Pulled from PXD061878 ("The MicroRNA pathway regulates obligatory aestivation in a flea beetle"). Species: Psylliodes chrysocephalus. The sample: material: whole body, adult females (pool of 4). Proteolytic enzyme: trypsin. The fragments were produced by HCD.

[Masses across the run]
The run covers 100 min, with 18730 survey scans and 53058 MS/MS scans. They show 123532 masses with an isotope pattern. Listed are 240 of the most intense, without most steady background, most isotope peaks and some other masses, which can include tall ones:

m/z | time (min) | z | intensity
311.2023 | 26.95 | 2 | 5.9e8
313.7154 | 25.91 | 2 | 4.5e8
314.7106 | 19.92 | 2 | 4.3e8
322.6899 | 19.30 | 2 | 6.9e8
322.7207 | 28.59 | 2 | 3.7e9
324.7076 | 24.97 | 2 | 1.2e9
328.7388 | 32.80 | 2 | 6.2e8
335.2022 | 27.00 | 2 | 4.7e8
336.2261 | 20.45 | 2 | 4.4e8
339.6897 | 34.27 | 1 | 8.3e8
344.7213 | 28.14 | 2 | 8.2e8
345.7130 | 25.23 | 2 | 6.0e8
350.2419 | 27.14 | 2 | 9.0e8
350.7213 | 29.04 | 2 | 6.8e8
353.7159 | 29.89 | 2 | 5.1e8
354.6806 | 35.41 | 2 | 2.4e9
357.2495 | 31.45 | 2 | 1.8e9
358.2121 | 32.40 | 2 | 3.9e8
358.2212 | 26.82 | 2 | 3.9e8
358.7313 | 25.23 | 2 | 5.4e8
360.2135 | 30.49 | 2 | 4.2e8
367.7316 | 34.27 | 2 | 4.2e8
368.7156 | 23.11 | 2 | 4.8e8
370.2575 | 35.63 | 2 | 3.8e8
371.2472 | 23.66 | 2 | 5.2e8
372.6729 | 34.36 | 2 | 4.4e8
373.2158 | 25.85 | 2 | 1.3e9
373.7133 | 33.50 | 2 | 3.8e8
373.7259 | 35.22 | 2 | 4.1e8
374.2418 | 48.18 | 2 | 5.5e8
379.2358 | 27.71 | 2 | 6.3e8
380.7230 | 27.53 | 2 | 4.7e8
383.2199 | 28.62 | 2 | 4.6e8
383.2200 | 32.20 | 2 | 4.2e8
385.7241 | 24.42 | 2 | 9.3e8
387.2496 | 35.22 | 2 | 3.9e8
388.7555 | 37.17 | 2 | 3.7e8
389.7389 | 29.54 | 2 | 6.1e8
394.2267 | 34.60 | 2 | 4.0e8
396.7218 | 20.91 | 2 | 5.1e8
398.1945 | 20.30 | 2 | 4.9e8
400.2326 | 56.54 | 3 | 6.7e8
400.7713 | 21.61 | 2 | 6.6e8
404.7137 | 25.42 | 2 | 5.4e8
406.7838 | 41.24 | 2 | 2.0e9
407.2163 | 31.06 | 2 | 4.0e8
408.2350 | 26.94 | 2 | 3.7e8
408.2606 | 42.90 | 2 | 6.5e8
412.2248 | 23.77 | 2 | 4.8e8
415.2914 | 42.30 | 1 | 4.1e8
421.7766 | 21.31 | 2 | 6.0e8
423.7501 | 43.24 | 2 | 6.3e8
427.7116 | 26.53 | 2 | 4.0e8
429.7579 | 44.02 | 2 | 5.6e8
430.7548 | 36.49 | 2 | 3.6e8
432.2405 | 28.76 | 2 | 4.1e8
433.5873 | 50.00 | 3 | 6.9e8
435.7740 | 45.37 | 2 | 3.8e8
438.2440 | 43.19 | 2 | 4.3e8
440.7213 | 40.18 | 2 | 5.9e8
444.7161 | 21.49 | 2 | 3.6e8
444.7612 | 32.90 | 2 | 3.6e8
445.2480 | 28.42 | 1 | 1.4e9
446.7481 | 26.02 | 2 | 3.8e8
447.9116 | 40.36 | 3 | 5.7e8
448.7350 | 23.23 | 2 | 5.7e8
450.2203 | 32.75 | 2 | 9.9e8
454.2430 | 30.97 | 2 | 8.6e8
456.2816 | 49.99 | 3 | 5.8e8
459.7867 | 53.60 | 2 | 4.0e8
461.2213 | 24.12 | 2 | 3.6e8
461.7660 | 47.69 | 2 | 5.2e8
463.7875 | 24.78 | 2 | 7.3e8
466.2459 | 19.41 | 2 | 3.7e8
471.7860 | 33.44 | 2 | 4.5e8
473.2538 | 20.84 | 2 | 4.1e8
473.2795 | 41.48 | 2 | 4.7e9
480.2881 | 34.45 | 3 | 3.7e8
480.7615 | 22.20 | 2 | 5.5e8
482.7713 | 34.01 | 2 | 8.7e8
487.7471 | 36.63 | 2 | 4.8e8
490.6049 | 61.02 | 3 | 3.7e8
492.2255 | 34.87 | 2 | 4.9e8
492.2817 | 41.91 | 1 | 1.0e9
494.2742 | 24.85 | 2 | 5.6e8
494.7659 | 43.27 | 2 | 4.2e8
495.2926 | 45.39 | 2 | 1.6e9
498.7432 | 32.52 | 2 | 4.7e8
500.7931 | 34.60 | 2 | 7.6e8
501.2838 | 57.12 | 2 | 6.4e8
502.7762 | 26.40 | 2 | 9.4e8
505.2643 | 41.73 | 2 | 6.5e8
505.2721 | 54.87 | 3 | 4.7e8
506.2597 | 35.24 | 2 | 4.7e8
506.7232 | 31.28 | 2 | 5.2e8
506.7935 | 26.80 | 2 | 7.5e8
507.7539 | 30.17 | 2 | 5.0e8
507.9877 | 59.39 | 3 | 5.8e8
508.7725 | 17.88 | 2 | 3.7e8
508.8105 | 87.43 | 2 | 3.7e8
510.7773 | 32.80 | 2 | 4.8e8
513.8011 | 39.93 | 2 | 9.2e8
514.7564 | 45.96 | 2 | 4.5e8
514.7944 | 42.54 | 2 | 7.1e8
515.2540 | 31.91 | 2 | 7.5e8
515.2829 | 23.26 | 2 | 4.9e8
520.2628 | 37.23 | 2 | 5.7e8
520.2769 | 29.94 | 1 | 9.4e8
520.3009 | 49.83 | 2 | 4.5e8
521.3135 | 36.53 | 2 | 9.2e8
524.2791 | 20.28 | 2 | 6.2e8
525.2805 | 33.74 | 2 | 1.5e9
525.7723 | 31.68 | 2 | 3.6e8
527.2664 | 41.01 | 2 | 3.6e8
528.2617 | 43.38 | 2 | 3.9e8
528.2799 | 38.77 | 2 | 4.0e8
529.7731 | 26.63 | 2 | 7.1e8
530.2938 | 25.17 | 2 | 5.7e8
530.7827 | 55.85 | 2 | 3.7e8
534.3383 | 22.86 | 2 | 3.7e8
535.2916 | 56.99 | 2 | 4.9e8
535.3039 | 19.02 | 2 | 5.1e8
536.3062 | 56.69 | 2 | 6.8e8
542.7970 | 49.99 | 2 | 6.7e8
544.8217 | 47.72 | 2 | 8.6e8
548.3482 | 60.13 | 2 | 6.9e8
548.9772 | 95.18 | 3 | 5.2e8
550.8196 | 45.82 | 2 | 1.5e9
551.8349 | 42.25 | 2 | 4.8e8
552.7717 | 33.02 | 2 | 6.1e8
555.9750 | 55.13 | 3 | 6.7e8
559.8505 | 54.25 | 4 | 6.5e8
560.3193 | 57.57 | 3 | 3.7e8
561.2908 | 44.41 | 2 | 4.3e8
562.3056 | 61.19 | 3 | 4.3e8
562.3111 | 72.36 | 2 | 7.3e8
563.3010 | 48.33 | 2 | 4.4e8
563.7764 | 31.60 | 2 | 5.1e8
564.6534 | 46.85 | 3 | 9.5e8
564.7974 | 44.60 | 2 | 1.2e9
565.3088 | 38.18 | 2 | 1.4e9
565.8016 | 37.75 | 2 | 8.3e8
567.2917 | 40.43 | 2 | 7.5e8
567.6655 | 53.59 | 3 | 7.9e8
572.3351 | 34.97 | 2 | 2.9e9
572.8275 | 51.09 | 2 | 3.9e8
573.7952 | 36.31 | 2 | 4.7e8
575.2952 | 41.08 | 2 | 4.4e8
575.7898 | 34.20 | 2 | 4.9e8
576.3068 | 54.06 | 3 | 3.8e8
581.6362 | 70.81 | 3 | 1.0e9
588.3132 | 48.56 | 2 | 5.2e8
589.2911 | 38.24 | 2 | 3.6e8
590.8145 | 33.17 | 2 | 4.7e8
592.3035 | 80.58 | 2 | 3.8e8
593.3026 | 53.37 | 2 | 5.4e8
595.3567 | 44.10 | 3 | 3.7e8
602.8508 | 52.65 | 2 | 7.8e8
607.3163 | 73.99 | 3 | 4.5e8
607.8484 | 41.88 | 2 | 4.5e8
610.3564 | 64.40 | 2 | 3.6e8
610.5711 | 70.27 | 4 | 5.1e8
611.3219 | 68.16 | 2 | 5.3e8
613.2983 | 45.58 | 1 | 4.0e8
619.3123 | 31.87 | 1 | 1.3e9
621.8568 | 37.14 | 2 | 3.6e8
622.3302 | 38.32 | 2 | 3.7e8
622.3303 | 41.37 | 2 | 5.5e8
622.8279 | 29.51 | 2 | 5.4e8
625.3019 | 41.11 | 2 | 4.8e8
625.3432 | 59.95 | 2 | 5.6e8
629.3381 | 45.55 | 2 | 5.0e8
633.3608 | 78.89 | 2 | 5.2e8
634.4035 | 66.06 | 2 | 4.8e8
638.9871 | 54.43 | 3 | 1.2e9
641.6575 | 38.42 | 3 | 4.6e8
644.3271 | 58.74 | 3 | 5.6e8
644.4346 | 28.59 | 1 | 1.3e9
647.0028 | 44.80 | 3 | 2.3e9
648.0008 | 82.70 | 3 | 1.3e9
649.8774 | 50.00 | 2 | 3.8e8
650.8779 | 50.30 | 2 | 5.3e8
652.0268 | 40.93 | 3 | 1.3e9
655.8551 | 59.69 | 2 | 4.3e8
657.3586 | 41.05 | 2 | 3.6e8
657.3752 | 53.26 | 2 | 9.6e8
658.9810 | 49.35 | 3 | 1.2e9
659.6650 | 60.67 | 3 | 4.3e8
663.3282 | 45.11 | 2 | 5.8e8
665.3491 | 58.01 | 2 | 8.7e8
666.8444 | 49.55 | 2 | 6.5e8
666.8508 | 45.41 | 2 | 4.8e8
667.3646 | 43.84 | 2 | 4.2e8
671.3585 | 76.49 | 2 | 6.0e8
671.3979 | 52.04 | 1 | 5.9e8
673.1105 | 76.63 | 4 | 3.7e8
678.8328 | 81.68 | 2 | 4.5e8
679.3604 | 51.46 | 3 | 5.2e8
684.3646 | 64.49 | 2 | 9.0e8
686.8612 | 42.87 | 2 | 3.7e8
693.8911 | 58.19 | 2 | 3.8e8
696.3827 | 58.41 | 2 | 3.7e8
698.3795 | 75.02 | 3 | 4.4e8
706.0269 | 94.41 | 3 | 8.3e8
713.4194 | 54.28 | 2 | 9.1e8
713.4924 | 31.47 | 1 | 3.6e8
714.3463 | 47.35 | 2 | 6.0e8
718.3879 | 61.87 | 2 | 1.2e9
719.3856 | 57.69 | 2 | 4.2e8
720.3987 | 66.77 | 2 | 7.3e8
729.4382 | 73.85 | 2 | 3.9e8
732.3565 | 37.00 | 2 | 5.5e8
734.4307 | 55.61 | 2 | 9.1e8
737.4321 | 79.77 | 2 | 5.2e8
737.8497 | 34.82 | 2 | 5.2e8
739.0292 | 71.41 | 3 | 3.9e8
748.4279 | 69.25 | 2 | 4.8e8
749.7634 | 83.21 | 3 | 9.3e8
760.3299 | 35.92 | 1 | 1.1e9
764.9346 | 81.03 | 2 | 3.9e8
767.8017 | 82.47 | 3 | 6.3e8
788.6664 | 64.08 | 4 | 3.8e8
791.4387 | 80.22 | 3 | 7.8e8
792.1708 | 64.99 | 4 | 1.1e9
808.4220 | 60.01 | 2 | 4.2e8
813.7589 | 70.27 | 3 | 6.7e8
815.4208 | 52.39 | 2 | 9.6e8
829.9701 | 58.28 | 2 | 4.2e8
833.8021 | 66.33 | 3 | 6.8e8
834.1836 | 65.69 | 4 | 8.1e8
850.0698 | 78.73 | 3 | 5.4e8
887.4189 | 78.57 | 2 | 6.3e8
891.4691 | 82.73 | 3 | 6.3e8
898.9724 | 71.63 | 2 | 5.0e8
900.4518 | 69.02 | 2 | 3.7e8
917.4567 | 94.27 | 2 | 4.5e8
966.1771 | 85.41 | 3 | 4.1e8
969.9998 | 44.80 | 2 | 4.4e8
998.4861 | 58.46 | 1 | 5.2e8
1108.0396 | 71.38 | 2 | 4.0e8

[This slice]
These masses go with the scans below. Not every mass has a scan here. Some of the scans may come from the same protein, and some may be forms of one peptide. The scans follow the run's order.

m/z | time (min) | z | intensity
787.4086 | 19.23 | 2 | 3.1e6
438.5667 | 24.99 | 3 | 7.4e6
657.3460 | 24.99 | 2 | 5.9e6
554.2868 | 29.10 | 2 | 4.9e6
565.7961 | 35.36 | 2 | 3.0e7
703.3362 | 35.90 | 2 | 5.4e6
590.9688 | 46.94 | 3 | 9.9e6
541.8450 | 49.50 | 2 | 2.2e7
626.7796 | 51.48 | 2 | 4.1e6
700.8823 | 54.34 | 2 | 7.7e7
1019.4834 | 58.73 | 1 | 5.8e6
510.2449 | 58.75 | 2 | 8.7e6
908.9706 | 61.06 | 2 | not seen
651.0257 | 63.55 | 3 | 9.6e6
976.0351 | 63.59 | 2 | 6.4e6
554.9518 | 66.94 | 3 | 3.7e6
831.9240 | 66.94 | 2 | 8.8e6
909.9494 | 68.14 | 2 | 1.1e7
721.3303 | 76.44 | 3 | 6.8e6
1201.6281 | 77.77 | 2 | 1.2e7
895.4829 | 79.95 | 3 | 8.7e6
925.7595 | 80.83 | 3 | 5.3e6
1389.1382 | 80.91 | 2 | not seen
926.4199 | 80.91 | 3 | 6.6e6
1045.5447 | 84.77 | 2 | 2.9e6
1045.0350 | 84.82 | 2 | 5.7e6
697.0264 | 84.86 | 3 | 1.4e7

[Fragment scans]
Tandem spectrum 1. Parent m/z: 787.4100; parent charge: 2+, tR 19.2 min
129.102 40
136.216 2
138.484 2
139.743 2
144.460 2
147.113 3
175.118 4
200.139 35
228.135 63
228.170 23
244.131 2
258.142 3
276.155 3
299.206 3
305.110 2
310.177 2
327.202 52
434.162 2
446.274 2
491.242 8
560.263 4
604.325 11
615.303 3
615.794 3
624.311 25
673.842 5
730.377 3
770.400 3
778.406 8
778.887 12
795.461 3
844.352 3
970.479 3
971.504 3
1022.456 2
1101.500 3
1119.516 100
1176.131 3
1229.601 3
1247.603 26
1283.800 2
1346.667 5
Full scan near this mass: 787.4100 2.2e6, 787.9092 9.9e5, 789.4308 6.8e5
Assignments:
147.11	y1
276.16	y2
491.24	y4
604.33	y5
1022.46	y9
1119.52	y10
560.26	y10^2
1247.60	y11
624.31	y11^2
1346.67	y12
673.84	y12^2
730.38	y13^2
228.14	b2
327.20	b3
970.48	b9
129.10	y1-H2O
258.14	y2-H2O
1101.50	y10-H2O
1229.60	y11-H2O
615.30	y11-H2O^2
615.79	y11-NH3^2
310.18	b3-NH3
200.14	a2
299.21	a3
778.41	parent-H2O^2
778.89	parent-NH3^2
228.17	internal-VK
Candidate peptides:
1. NLVKPSSEDLSQEK [99%]

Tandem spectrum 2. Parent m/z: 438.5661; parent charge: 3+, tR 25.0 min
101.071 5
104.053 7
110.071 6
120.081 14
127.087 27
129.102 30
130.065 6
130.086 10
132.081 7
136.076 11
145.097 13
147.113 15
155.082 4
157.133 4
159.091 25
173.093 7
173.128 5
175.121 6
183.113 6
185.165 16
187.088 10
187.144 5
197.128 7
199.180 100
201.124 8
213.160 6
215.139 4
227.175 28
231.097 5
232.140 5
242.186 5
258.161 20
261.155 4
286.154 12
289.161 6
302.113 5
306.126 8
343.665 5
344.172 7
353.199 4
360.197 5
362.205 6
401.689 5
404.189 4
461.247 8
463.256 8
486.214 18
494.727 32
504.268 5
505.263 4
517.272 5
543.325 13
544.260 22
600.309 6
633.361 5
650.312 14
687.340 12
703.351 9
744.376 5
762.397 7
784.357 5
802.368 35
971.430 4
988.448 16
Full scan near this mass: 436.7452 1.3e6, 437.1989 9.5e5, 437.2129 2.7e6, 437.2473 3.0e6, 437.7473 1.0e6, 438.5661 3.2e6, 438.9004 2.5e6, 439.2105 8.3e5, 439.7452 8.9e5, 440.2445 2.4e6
Assignments:
147.11	y1
261.16	y2
362.21	y3
463.26	y4
600.31	y5
687.34	y6
344.17	y6^2
802.37	y7
401.69	y7^2
988.45	y8
494.73	y8^2
544.26	y9^2
227.18	b2
129.10	y1-H2O
130.09	y1-NH3
173.09	y3-NH3^2
784.36	y7-H2O
971.43	y8-NH3
486.21	y8-NH3^2
199.18	a2
185.17	internal-IV-CO
213.16	internal-IV
258.16	internal-VW-CO
286.15	internal-VW
302.11	internal-WD
110.07	immonium H
159.09	immonium W
Candidate peptides:
1. LIVWDSHTTNK [99%]

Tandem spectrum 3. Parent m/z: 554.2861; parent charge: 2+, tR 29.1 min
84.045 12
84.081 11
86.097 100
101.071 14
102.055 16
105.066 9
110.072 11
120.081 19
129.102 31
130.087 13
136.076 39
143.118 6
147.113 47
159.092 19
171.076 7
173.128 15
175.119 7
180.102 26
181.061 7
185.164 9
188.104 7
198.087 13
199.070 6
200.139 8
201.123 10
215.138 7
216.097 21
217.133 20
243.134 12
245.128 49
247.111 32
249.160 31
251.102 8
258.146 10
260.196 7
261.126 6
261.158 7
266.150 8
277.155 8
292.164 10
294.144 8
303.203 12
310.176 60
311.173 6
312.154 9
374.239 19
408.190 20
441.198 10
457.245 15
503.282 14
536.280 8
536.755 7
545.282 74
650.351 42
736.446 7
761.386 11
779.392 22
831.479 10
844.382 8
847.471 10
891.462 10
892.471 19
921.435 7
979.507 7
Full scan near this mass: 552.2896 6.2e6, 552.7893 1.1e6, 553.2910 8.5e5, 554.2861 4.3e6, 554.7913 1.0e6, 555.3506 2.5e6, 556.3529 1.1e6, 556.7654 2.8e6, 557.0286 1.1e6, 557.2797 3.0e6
Assignments:
147.11	y1
303.20	y3
374.24	y4
503.28	y5
650.35	y6
779.39	y7
892.47	y8
979.51	y9
216.10	b2
129.10	y1-H2O
130.09	y1-NH3
761.39	y7-H2O
198.09	b2-H2O
199.07	b2-NH3
311.17	b3-H2O
312.15	b3-NH3
441.20	b4-NH3
844.38	b8-H2O
101.07	a1
188.10	a2
545.28	parent-H2O^2
173.13	internal-SL-CO
201.12	internal-SL
215.14	internal-LE-CO
243.13	internal-LE
84.05	immonium E-H2O
84.08	immonium K-NH3
86.10	immonium L/I
102.06	immonium E
120.08	immonium F
Candidate peptides:
1. QSLEFEAGVK [99%]

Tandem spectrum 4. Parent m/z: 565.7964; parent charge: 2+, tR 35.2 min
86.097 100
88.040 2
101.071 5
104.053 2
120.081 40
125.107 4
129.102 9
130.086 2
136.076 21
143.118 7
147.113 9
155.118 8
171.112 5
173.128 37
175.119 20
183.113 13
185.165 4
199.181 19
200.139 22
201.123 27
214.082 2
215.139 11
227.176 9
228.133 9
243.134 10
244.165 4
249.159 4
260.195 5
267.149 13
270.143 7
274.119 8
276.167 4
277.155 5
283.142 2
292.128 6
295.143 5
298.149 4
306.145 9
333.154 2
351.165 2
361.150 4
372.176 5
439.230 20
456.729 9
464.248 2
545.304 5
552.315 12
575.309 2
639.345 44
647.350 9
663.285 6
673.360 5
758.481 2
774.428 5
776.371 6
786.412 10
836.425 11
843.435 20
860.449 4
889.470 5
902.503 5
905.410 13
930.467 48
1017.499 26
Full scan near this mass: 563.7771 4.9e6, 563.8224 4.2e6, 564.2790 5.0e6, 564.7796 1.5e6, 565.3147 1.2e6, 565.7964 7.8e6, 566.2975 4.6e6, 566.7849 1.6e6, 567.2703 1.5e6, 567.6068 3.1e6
Assignments:
175.12	y1
276.17	y2
439.23	y3
552.32	y4
639.35	y5
786.41	y6
843.44	y7
930.47	y8
1017.50	y9
201.12	b2
456.73	y8-H2O^2
183.11	b2-H2O
270.14	b3-H2O
173.13	a2
249.16	internal-IY-CO
274.12	internal-SGF-H2O
277.16	internal-IY
292.13	internal-SGF
86.10	immonium L/I
120.08	immonium F
136.08	immonium Y
Candidate peptides:
1. LSSGFSIYTR [99%]

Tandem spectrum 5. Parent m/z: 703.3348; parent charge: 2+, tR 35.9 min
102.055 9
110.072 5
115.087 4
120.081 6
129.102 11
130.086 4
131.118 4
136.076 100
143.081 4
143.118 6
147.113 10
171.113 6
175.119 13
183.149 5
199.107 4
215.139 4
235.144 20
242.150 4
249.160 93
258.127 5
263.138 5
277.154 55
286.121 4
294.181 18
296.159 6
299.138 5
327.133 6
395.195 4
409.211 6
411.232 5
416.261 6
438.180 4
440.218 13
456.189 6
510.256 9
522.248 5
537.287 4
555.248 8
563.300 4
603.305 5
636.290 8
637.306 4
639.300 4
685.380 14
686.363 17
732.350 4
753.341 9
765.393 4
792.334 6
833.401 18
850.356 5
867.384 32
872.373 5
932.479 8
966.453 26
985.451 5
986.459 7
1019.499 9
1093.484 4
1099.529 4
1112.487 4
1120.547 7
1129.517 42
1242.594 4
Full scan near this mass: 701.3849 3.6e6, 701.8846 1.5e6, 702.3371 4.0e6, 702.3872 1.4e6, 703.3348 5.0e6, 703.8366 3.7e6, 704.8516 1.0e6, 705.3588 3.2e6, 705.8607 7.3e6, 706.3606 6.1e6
Assignments:
147.11	y1
294.18	y2
409.21	y3
510.26	y4
639.30	y5
753.34	y6
867.38	y7
966.45	y8
1129.52	y9
1242.59	y10
277.15	b2
440.22	b3
1112.49	b9
129.10	y1-H2O
130.09	y1-NH3
850.36	y7-NH3
249.16	a2
235.14	internal-YV-CO
263.14	internal-YV
102.06	immonium E
120.08	immonium F
136.08	immonium Y
Candidate peptides:
1. YLYVNNETDFK [99%]

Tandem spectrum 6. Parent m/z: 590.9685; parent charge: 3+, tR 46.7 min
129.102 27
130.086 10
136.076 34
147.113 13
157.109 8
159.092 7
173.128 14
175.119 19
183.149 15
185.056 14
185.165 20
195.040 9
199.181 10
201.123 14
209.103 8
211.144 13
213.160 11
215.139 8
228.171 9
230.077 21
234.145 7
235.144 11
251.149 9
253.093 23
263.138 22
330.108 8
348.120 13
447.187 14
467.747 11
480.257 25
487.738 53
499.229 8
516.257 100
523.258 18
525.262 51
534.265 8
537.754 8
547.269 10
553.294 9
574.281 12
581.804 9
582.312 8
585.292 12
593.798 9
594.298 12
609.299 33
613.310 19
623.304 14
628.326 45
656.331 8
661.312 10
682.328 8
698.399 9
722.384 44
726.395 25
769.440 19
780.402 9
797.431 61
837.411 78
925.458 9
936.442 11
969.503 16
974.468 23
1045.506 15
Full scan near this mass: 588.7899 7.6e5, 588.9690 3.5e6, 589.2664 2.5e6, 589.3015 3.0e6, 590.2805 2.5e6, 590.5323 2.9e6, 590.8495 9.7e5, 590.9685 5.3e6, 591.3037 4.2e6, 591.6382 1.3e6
Assignments:
175.12	y1
480.26	y4
609.30	y5
722.38	y6
837.41	y7
974.47	y8
487.74	y8^2
1045.51	y9
523.26	y9^2
628.33	y11^2
516.26	b4
613.31	b5
726.40	b6
797.43	b7
467.75	b8^2
525.26	b9^2
581.80	b10^2
157.11	y1-H2O
499.23	b4-NH3
780.40	b7-NH3
698.40	a6
769.44	a7
585.29	parent-NH3^3
183.15	internal-PL-CO
209.10	internal-AH
211.14	internal-PL
253.09	internal-HD
534.27	internal-PLAHD
Candidate peptides:
1. RPFDPLAHDLEASFR [99%]

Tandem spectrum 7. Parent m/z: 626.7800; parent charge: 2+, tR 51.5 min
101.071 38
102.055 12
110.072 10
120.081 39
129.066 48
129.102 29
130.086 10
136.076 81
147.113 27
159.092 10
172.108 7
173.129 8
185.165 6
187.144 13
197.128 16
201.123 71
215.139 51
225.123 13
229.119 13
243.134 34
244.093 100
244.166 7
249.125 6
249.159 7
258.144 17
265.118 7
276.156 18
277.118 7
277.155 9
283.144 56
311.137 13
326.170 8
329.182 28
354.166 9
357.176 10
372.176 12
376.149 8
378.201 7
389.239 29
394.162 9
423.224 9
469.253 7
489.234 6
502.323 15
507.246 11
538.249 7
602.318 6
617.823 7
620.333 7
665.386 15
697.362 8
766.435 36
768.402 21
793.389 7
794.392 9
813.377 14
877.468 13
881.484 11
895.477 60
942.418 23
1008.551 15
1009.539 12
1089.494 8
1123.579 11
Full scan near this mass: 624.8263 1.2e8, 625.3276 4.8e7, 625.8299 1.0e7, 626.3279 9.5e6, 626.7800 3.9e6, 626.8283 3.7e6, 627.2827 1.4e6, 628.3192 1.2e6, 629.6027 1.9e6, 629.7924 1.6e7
Assignments:
147.11	y1
276.16	y2
423.22	y3
538.25	y4
813.38	y6
942.42	y7
1089.49	y8
311.14	b2
129.10	y1-H2O
130.09	y1-NH3
258.14	y2-H2O
283.14	a2
101.07	immonium Q
102.06	immonium E
120.08	immonium F
136.08	immonium Y
Candidate peptides:
1. YFEFQDFEK [99%]

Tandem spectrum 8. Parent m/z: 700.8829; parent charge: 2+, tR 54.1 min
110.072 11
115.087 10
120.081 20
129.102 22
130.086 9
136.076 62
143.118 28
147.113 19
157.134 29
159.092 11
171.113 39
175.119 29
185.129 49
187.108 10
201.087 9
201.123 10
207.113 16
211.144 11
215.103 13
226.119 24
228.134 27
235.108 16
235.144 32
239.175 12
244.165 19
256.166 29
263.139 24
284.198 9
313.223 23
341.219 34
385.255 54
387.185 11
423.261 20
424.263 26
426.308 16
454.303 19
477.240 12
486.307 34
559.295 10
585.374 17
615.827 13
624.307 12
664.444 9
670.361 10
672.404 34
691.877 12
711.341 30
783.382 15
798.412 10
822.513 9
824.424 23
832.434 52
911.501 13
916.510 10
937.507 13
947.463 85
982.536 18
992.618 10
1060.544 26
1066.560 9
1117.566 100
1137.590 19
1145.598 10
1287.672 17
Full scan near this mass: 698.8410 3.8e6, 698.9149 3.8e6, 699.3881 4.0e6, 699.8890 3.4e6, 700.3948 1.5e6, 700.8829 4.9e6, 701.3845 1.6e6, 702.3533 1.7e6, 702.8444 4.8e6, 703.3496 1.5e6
Assignments:
175.12	y1
385.26	y3
486.31	y4
585.37	y5
672.40	y6
832.43	y7
947.46	y8
1060.54	y9
1117.57	y10
615.83	y11^2
1287.67	y12
171.11	b2
284.20	b3
341.22	b4
454.30	b5
143.12	a2
313.22	a4
426.31	a5
691.88	parent-H2O^2
187.11	internal-SV
201.12	internal-VT
211.14	internal-PL
228.13	internal-GIG
Candidate peptides:
1. IGIGLDC[+57.0215]SVTPLR [99%]

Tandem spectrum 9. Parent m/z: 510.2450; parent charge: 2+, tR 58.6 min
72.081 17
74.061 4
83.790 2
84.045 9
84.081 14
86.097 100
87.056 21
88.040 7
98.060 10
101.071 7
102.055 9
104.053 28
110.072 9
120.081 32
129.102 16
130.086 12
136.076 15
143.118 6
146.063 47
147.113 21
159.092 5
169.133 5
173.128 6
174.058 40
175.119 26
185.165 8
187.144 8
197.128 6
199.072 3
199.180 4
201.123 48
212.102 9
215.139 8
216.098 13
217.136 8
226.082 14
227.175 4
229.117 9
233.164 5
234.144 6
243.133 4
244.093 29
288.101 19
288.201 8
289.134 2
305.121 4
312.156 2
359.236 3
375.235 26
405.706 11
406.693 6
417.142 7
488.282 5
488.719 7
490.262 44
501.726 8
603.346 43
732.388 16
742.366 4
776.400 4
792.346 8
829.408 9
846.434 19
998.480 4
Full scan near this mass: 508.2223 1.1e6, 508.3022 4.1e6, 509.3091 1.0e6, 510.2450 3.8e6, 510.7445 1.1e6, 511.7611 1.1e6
Assignments:
175.12	y1
288.20	y2
375.24	y3
490.26	y4
603.35	y5
732.39	y6
846.43	y7
174.06	b1
288.10	b2
417.14	b3
829.41	y7-NH3
146.06	a1
501.73	parent-NH3^2
173.13	internal-SL-CO
201.12	internal-SL
215.14	internal-EL-CO
216.10	internal-NE-CO
226.08	internal-NE-H2O
229.12	internal-LD
243.13	internal-EL
244.09	internal-NE
84.05	immonium E-H2O
86.10	immonium L/I
87.06	immonium N
88.04	immonium D
102.06	immonium E
104.05	immonium M
Candidate peptides:
1. [+42.0106]-MNELDSLR [99%]

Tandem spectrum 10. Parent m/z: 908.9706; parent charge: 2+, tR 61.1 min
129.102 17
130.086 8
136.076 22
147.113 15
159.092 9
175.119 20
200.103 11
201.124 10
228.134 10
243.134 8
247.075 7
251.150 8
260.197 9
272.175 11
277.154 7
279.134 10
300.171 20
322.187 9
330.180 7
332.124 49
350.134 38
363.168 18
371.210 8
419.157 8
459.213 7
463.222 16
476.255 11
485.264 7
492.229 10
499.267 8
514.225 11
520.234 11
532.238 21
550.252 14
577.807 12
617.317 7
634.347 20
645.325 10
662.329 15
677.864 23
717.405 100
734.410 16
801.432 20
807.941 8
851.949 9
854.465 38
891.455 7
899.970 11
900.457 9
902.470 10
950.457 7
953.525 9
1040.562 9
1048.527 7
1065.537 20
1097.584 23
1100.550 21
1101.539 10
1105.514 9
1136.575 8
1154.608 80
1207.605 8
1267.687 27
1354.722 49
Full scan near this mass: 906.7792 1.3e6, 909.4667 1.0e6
Assignments:
175.12	y1
322.19	y2
717.41	y6
854.47	y7
953.53	y8
1040.56	y9
1097.58	y10
1154.61	y11
577.81	y11^2
1267.69	y12
634.35	y12^2
1354.72	y13
677.86	y13^2
734.41	y14^2
807.94	y15^2
350.13	b3
463.22	b4
550.25	b5
332.12	b3-H2O
532.24	b5-H2O
645.33	b6-H2O
899.97	parent-H2O^2
900.46	parent-NH3^2
201.12	internal-LS
228.13	internal-LGG
Candidate peptides:
1. DSFLSLGGSVHPGQIFR [99%]

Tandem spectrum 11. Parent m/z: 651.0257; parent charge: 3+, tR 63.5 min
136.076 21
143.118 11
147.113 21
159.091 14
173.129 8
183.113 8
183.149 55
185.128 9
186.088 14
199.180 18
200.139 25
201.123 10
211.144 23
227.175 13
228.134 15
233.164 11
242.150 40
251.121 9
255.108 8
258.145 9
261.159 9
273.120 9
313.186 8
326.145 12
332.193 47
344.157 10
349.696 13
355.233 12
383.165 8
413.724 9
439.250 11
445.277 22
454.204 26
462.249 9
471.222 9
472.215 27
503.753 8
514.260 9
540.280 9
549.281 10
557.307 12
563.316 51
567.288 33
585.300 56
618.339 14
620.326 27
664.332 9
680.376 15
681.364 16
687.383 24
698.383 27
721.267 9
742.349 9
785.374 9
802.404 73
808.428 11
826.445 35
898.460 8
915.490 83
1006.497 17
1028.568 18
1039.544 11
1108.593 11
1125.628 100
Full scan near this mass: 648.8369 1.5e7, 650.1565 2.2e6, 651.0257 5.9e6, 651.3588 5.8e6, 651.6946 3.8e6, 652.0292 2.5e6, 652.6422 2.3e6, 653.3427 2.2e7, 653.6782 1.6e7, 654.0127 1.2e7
Assignments:
147.11	y1
332.19	y3
445.28	y4
687.38	y6
802.40	y7
915.49	y8
1028.57	y9
1125.63	y10
563.32	y10^2
186.09	b3
273.12	b4
344.16	b5
472.22	b7
585.30	b8
698.38	b9
826.45	b10
258.15	y2-NH3
785.37	y7-NH3
898.46	y8-NH3
1108.59	y10-NH3
618.34	y11-H2O^2
255.11	b4-H2O
326.15	b5-H2O
383.17	b6-H2O
454.20	b7-H2O
567.29	b8-H2O
680.38	b9-H2O
808.43	b10-H2O
557.31	a8
183.15	internal-PL-CO
185.13	internal-AL
199.18	internal-LL-CO
211.14	internal-PL
227.18	internal-LL
242.15	internal-LQ
313.19	internal-AGAL
355.23	internal-LLQ
471.22	internal-LDNQ
Candidate peptides:
1. AGGSAGALLQPLLDNQIGQK [99%]

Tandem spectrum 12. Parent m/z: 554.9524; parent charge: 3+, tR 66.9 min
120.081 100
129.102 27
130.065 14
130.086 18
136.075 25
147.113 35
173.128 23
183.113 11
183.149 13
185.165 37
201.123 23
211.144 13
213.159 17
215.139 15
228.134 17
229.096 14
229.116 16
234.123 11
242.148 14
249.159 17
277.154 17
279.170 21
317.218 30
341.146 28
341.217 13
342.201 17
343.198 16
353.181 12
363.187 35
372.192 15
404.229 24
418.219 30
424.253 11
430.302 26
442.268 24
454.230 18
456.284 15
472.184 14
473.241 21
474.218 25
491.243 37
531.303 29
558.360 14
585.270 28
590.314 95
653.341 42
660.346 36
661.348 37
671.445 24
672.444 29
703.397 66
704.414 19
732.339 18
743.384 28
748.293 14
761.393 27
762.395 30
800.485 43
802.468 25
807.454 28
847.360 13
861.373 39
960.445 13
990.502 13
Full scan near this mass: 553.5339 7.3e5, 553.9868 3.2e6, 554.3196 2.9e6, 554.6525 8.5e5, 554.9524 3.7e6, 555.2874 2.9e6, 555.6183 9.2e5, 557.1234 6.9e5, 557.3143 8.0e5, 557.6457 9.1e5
Assignments:
147.11	y1
363.19	y3
491.24	y4
590.31	y5
703.40	y6
802.47	y7
211.14	b2
454.23	b4
585.27	b5
732.34	b6
861.37	b7
960.45	b8
129.10	y1-H2O
130.09	y1-NH3
474.22	y4-NH3
343.20	y6-H2O^2
183.15	a2
341.15	internal-PNE
341.22	internal-LVQ
342.20	internal-EVL
472.18	internal-PNEM
748.29	internal-PNEMFE
120.08	immonium F
Candidate peptides:
1. LPNEMFEVLVQSEK [99%]

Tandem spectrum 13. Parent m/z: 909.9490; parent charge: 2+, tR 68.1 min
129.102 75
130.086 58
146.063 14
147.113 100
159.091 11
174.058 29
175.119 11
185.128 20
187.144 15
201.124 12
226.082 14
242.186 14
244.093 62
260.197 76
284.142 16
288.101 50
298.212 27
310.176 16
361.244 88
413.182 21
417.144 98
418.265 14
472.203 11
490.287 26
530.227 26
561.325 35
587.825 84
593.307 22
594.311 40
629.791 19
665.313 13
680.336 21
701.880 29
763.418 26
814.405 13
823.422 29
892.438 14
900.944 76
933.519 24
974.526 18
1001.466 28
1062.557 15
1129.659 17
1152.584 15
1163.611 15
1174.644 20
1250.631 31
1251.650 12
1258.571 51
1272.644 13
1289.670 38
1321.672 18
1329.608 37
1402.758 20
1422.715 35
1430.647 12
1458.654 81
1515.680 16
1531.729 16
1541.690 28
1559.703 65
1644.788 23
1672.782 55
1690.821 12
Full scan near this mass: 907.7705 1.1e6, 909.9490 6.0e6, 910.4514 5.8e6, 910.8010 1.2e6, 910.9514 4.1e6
Compared with scan 9, the neutral mass is about 799.41 Da heavier. Shared peaks include that scan's b1, b2 and b3. Moved by the same mass: scan 9's y1 to 974.53 (y8 here), y3 to 1174.64 (y10 here), y4 to 1289.67 (y11 here), y5 to 1402.76 (y12 here).
Assignments:
147.11	y1
260.20	y2
361.24	y3
490.29	y4
561.33	y5
974.53	y8
1174.64	y10
587.83	y10^2
1289.67	y11
1402.76	y12
701.88	y12^2
823.42	y14^2
174.06	b1
288.10	b2
417.14	b3
530.23	b4
1001.47	b8
1258.57	b10
629.79	b10^2
1329.61	b11
665.31	b11^2
1458.65	b12
1559.70	b13
1672.78	b14
129.10	y1-H2O
130.09	y1-NH3
242.19	y2-H2O
1272.64	y11-NH3
1541.69	b13-H2O
146.06	a1
1644.79	a14
900.94	parent-H2O^2
201.12	internal-SL
226.08	internal-NE-H2O
244.09	internal-NE
472.20	internal-NELD
Candidate peptides:
1. [+42.0106]-MNELDSLRQEAETLK [99%]

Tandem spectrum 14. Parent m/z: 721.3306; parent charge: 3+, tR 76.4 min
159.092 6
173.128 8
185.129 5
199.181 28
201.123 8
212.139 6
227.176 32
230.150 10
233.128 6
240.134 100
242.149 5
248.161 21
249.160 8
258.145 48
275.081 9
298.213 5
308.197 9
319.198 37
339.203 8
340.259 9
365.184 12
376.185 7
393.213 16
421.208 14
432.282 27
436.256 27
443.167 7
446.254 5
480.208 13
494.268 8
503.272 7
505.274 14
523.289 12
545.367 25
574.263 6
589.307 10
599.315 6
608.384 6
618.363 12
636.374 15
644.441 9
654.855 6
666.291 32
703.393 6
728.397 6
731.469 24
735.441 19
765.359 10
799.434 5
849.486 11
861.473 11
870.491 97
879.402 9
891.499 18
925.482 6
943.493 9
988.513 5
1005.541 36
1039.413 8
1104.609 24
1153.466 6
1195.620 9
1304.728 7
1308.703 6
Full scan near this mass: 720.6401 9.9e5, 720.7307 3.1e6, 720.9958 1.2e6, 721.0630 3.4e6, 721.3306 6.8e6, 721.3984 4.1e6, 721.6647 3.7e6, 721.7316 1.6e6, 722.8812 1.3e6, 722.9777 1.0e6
Assignments:
365.18	y3
480.21	y4
666.29	y5
765.36	y6
879.40	y7
1153.47	y9
227.18	b2
340.26	b3
728.40	b7-H2O
199.18	a2
159.09	immonium W
Candidate peptides:
1. LLLAGYDDFNC[+57.0215]NVWDSMK isolated at M+1 [90%]

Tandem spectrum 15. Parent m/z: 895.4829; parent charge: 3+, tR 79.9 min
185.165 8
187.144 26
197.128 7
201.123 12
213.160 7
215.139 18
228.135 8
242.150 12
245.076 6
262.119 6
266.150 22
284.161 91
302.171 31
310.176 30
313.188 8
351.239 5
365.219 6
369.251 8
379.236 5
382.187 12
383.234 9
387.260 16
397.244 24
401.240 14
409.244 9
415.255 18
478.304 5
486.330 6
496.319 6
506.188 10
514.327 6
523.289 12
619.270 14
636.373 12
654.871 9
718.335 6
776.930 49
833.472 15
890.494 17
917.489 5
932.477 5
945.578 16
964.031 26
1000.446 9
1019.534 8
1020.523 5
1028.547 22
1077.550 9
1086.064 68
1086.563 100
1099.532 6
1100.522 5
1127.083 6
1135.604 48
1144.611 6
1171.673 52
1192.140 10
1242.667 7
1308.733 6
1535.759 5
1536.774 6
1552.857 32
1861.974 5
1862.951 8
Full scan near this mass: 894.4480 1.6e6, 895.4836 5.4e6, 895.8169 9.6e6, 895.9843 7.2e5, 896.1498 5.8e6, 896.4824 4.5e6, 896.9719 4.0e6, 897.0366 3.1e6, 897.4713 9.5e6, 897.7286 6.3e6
Assignments:
310.18	y2
409.24	y3
523.29	y4
636.37	y5
945.58	y8
1171.67	y10
1308.73	y11
654.87	y11^2
1552.86	y13
776.93	y13^2
833.47	y14^2
890.49	y15^2
964.03	y16^2
1028.55	y17^2
1086.06	y18^2
1135.60	y19^2
1192.14	y20^2
1242.67	y21^2
201.12	b2
302.17	b3
415.26	b4
514.33	b5
1077.55	y18-NH3^2
1127.08	y19-NH3^2
284.16	b3-H2O
397.24	b4-H2O
496.32	b5-H2O
387.26	a4
486.33	a5
185.17	internal-LV-CO
187.14	internal-TL-CO
197.13	internal-TL-H2O
213.16	internal-LV
215.14	internal-TL
228.14	internal-NL
245.08	internal-DE
262.12	internal-FN
382.19	internal-PFH
401.24	internal-STLV
506.19	internal-DEFN
1086.56	y18^2 isotope
Candidate peptides:
1. LSTLVDEFNLPFHPEPLVLNVYK [99%]

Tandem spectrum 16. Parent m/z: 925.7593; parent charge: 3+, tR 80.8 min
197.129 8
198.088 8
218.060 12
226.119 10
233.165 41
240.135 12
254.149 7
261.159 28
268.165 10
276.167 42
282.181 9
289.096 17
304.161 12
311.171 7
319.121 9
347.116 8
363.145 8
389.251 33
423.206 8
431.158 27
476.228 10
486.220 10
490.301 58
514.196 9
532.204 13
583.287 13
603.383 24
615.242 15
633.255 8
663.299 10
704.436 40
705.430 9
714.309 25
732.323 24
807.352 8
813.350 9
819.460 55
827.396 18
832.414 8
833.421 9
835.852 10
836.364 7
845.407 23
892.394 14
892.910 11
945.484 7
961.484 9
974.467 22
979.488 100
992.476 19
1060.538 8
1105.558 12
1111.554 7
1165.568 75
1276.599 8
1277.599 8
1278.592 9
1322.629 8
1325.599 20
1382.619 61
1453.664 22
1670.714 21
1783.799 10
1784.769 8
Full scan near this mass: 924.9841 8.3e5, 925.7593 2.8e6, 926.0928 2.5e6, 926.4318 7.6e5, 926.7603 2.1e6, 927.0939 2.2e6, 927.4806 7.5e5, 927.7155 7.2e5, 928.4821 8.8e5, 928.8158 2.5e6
Assignments:
276.17	y2
389.25	y3
490.30	y4
603.38	y5
704.44	y6
819.46	y7
979.49	y8
1165.57	y9
583.29	y9^2
1325.60	y10
663.30	y10^2
1382.62	y11
1453.66	y12
807.35	y13^2
1670.71	y14
835.85	y14^2
1783.80	y15
892.39	y15^2
261.16	b2
992.48	b9
1105.56	b10
1322.63	b12
961.48	y8-H2O
974.47	b9-H2O
233.17	a2
218.06	internal-GC[+57.0215]
289.10	internal-GC[+57.0215]A
319.12	internal-C[+57.0215]W-CO
347.12	internal-C[+57.0215]W
431.16	internal-PMSD
532.20	internal-PMSDT
633.26	internal-PMSDTT
Candidate peptides:
1. LFPMSDTTVLGC[+57.0215]AGC[+57.0215]WC[+57.0215]DTLTLTR [99%]

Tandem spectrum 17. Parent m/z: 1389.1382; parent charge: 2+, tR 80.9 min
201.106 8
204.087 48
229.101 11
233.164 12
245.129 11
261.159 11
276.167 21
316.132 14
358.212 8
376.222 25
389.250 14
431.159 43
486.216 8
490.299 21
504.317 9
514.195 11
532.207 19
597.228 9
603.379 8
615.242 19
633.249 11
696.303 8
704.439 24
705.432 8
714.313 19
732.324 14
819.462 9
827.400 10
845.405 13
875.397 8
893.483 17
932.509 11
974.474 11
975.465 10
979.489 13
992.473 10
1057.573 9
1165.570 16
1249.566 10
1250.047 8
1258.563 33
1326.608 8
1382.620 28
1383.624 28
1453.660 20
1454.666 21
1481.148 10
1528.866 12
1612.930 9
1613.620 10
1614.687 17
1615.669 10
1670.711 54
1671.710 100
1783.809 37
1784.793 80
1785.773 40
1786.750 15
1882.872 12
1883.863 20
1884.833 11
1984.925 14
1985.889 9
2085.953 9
Assignments:
276.17	y2
389.25	y3
490.30	y4
603.38	y5
704.44	y6
819.46	y7
979.49	y8
1165.57	y9
1382.62	y11
1453.66	y12
1670.71	y14
1783.81	y15
1882.87	y16
261.16	b2
358.21	b3
992.47	b9
1249.57	y22-NH3^2
875.40	b8-H2O
974.47	b9-H2O
233.16	a2
316.13	internal-PMS
431.16	internal-PMSD
532.21	internal-PMSDT
1383.62	y11 isotope
1454.67	y12 isotope
1671.71	y14 isotope
1883.86	y16 isotope
Candidate peptides:
1. LFPMSDTTVLGC[+57.0215]AGC[+57.0215]WC[+57.0215]DTLTLTR isolated at M+2 [99%]

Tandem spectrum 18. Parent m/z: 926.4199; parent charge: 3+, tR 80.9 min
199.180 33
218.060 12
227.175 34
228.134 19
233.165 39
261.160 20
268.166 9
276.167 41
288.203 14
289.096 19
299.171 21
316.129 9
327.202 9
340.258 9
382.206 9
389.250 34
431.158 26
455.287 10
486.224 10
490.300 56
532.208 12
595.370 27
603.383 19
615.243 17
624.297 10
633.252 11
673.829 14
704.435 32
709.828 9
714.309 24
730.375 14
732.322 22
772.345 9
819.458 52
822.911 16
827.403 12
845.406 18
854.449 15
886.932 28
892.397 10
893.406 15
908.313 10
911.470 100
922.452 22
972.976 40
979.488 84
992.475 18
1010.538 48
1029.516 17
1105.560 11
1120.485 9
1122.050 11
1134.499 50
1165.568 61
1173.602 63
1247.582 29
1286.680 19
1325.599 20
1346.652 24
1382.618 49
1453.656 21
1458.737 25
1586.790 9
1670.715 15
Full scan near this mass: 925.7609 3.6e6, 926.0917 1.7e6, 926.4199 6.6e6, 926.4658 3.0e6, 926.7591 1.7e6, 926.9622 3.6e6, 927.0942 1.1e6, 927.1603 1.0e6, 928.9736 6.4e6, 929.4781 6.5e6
Assignments:
276.17	y2
389.25	y3
490.30	y4
603.38	y5
704.44	y6
819.46	y7
979.49	y8
1165.57	y9
1325.60	y10
1382.62	y11
1453.66	y12
1670.72	y14
892.40	y15^2
261.16	b2
893.41	b8
992.48	b9
1105.56	b10
233.17	a2
289.10	internal-GC[+57.0215]A
431.16	internal-PMSD
532.21	internal-PMSDT
633.25	internal-PMSDTT
Candidate peptides:
1. LFPMSDTTVLGC[+57.0215]AGC[+57.0215]WC[+57.0215]DTLTLTR isolated at M+2 [90%]

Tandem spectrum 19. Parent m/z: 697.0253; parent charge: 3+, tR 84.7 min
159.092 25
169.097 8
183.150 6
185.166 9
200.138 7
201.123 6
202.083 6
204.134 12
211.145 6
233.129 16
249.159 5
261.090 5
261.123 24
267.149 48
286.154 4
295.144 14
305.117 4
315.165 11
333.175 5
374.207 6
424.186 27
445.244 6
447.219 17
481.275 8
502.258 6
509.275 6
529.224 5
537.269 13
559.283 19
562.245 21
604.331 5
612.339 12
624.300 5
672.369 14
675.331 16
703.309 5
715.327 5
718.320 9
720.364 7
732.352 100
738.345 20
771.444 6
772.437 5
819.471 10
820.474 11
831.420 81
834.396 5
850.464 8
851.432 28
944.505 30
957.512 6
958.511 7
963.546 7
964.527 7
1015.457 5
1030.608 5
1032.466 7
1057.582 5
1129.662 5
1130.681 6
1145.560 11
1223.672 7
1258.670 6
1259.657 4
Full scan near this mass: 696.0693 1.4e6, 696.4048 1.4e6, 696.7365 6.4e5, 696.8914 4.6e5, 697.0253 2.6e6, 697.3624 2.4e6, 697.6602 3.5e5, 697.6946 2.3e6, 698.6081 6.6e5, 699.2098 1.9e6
Assignments:
204.13	y2
333.18	y3
447.22	y4
562.25	y5
675.33	y6
732.35	y7
944.51	y9
1057.58	y10
295.14	b2
718.32	b5
1032.47	b8
1145.56	b9
315.17	y3-H2O
715.33	y7-NH3
1015.46	b8-NH3
267.15	a2
201.12	internal-IS
202.08	internal-SN
233.13	internal-PY-CO
261.12	internal-PY
424.19	internal-PYY
537.27	internal-PYYI
624.30	internal-PYYIS
738.35	internal-PYYISN
Candidate peptides:
1. FFPYYISNILVGLDNEGK [99%]

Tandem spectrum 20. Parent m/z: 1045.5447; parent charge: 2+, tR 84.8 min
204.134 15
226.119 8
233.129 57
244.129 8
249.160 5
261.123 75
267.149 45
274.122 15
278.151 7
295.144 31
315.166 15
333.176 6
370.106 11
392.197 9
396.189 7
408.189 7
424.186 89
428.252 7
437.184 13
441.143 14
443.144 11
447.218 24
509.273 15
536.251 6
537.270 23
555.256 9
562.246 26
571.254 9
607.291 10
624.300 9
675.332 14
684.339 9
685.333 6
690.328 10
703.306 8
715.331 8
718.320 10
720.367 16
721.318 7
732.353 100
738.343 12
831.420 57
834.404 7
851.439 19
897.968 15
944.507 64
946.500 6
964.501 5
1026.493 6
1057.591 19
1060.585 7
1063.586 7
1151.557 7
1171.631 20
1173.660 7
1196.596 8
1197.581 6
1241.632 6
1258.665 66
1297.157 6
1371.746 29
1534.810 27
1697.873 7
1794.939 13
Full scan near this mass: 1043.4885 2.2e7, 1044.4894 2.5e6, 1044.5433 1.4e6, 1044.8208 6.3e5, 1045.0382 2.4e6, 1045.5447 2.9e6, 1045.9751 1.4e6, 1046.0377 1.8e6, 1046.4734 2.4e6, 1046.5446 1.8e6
Assignments:
204.13	y2
333.18	y3
447.22	y4
562.25	y5
675.33	y6
732.35	y7
944.51	y9
1057.59	y10
1171.63	y11
1371.75	y13
1534.81	y14
1697.87	y15
1794.94	y16
897.97	y16^2
295.14	b2
392.20	b3
555.26	b4
718.32	b5
315.17	y3-H2O
715.33	y7-NH3
1241.63	b10-NH3
267.15	a2
690.33	a5
233.13	internal-PY-CO
261.12	internal-PY
408.19	internal-FPY
424.19	internal-PYY
428.25	internal-ISNI
537.27	internal-PYYI
571.25	internal-FPYY
624.30	internal-PYYIS
738.34	internal-PYYISN
Candidate peptides:
1. FFPYYISNILVGLDNEGK isolated at M+1 [90%]

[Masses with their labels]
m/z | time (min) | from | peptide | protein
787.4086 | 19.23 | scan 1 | NLVKPSSEDLSQEK | Proteasome subunit beta type (A0A9P0GCL9)
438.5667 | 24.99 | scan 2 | LIVWDSHTTNK | Uncharacterized protein (A0A9P0G8V8)
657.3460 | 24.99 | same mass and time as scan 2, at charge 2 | LIVWDSHTTNK | Uncharacterized protein (A0A9P0G8V8)
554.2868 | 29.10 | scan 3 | QSLEFEAGVK | Peptidase M3A/M3B catalytic domain-containing protein (A0A9P0CY59)
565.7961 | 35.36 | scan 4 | LSSGFSIYTR | Proteasome subunit beta type (A0A9P0GCL9)
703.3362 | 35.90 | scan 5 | YLYVNNETDFK | Peptidase M3A/M3B catalytic domain-containing protein (A0A9P0CY59)
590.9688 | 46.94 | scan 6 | RPFDPLAHDLEASFR | Selenide, water dikinase (A0A9P0D3E2)
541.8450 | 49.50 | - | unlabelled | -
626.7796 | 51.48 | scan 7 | YFEFQDFEK | Dynamin-type G domain-containing protein (A0A9P0GED9)
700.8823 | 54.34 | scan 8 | IGIGLDC[+57.0215]SVTPLR | Selenide, water dikinase (A0A9P0D3E2)
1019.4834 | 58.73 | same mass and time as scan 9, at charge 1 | [+42.0106]-MNELDSLR | Uncharacterized protein (A0A9P0G8V8)
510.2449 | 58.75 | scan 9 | [+42.0106]-MNELDSLR | Uncharacterized protein (A0A9P0G8V8)
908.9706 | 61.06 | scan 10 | DSFLSLGGSVHPGQIFR | Peptidase M3A/M3B catalytic domain-containing protein (A0A9P0CY59)
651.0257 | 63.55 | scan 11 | AGGSAGALLQPLLDNQIGQK | Proteasome subunit beta type (A0A9P0GCL9)
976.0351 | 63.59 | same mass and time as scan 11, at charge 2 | AGGSAGALLQPLLDNQIGQK | Proteasome subunit beta type (A0A9P0GCL9)
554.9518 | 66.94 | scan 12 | LPNEMFEVLVQSEK | Peptidase M3A/M3B catalytic domain-containing protein (A0A9P0CY59)
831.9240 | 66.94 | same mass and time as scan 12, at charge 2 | LPNEMFEVLVQSEK | Peptidase M3A/M3B catalytic domain-containing protein (A0A9P0CY59)
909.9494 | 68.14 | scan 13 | [+42.0106]-MNELDSLRQEAETLK | Uncharacterized protein (A0A9P0G8V8)
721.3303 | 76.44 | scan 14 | LLLAGYDDFNC[+57.0215]NVWDSMK isolated at M+1 | Uncharacterized protein (A0A9P0G8V8)
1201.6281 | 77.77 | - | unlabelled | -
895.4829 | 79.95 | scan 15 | LSTLVDEFNLPFHPEPLVLNVYK | Dynamin-type G domain-containing protein (A0A9P0GED9)
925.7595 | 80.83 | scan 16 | LFPMSDTTVLGC[+57.0215]AGC[+57.0215]WC[+57.0215]DTLTLTR | Proteasome subunit beta type (A0A9P0GCL9)
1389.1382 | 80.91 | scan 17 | LFPMSDTTVLGC[+57.0215]AGC[+57.0215]WC[+57.0215]DTLTLTR isolated at M+2 | Proteasome subunit beta type (A0A9P0GCL9)
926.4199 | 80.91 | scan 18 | LFPMSDTTVLGC[+57.0215]AGC[+57.0215]WC[+57.0215]DTLTLTR isolated at M+2 | Proteasome subunit beta type (A0A9P0GCL9)
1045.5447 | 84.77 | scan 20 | FFPYYISNILVGLDNEGK isolated at M+1 | Proteasome subunit beta type (A0A9P0GCL9)
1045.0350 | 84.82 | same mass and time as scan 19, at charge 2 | FFPYYISNILVGLDNEGK | Proteasome subunit beta type (A0A9P0GCL9)
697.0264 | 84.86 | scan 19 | FFPYYISNILVGLDNEGK | Proteasome subunit beta type (A0A9P0GCL9)

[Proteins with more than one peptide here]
- Scans 1, 4, 11, 16, 17, 18, 19 and 20: 5 peptides of Proteasome subunit beta type (PSYICH_LOCUS8368, A0A9P0GCL9). These scans cover residues 50-59, 64-87, 122-139 and 158-191 of its 234 residues.
- Scans 2, 9, 13 and 14: 4 peptides of Uncharacterized protein (PSYICH_LOCUS3173, A0A9P0G8V8). These scans cover residues 1-15, 79-89 and 284-301 of its 340 residues.
- Scans 3, 5, 10 and 12: 4 peptides of Peptidase M3A/M3B catalytic domain-containing protein (PSYICH_LOCUS12174, A0A9P0CY59). These scans cover residues 65-74, 382-392, 568-581 and 682-698 of its 719 residues.
- Scans 6 and 8: 2 peptides of Selenide, water dikinase (PSYICH_LOCUS10126, A0A9P0D3E2). These scans cover residues 32-46 and 94-106 of its 406 residues.
- Scans 7 and 15: 2 peptides of Dynamin-type G domain-containing protein (PSYICH_LOCUS12733, A0A9P0GED9). These scans cover residues 340-348 and 446-468 of its 764 residues.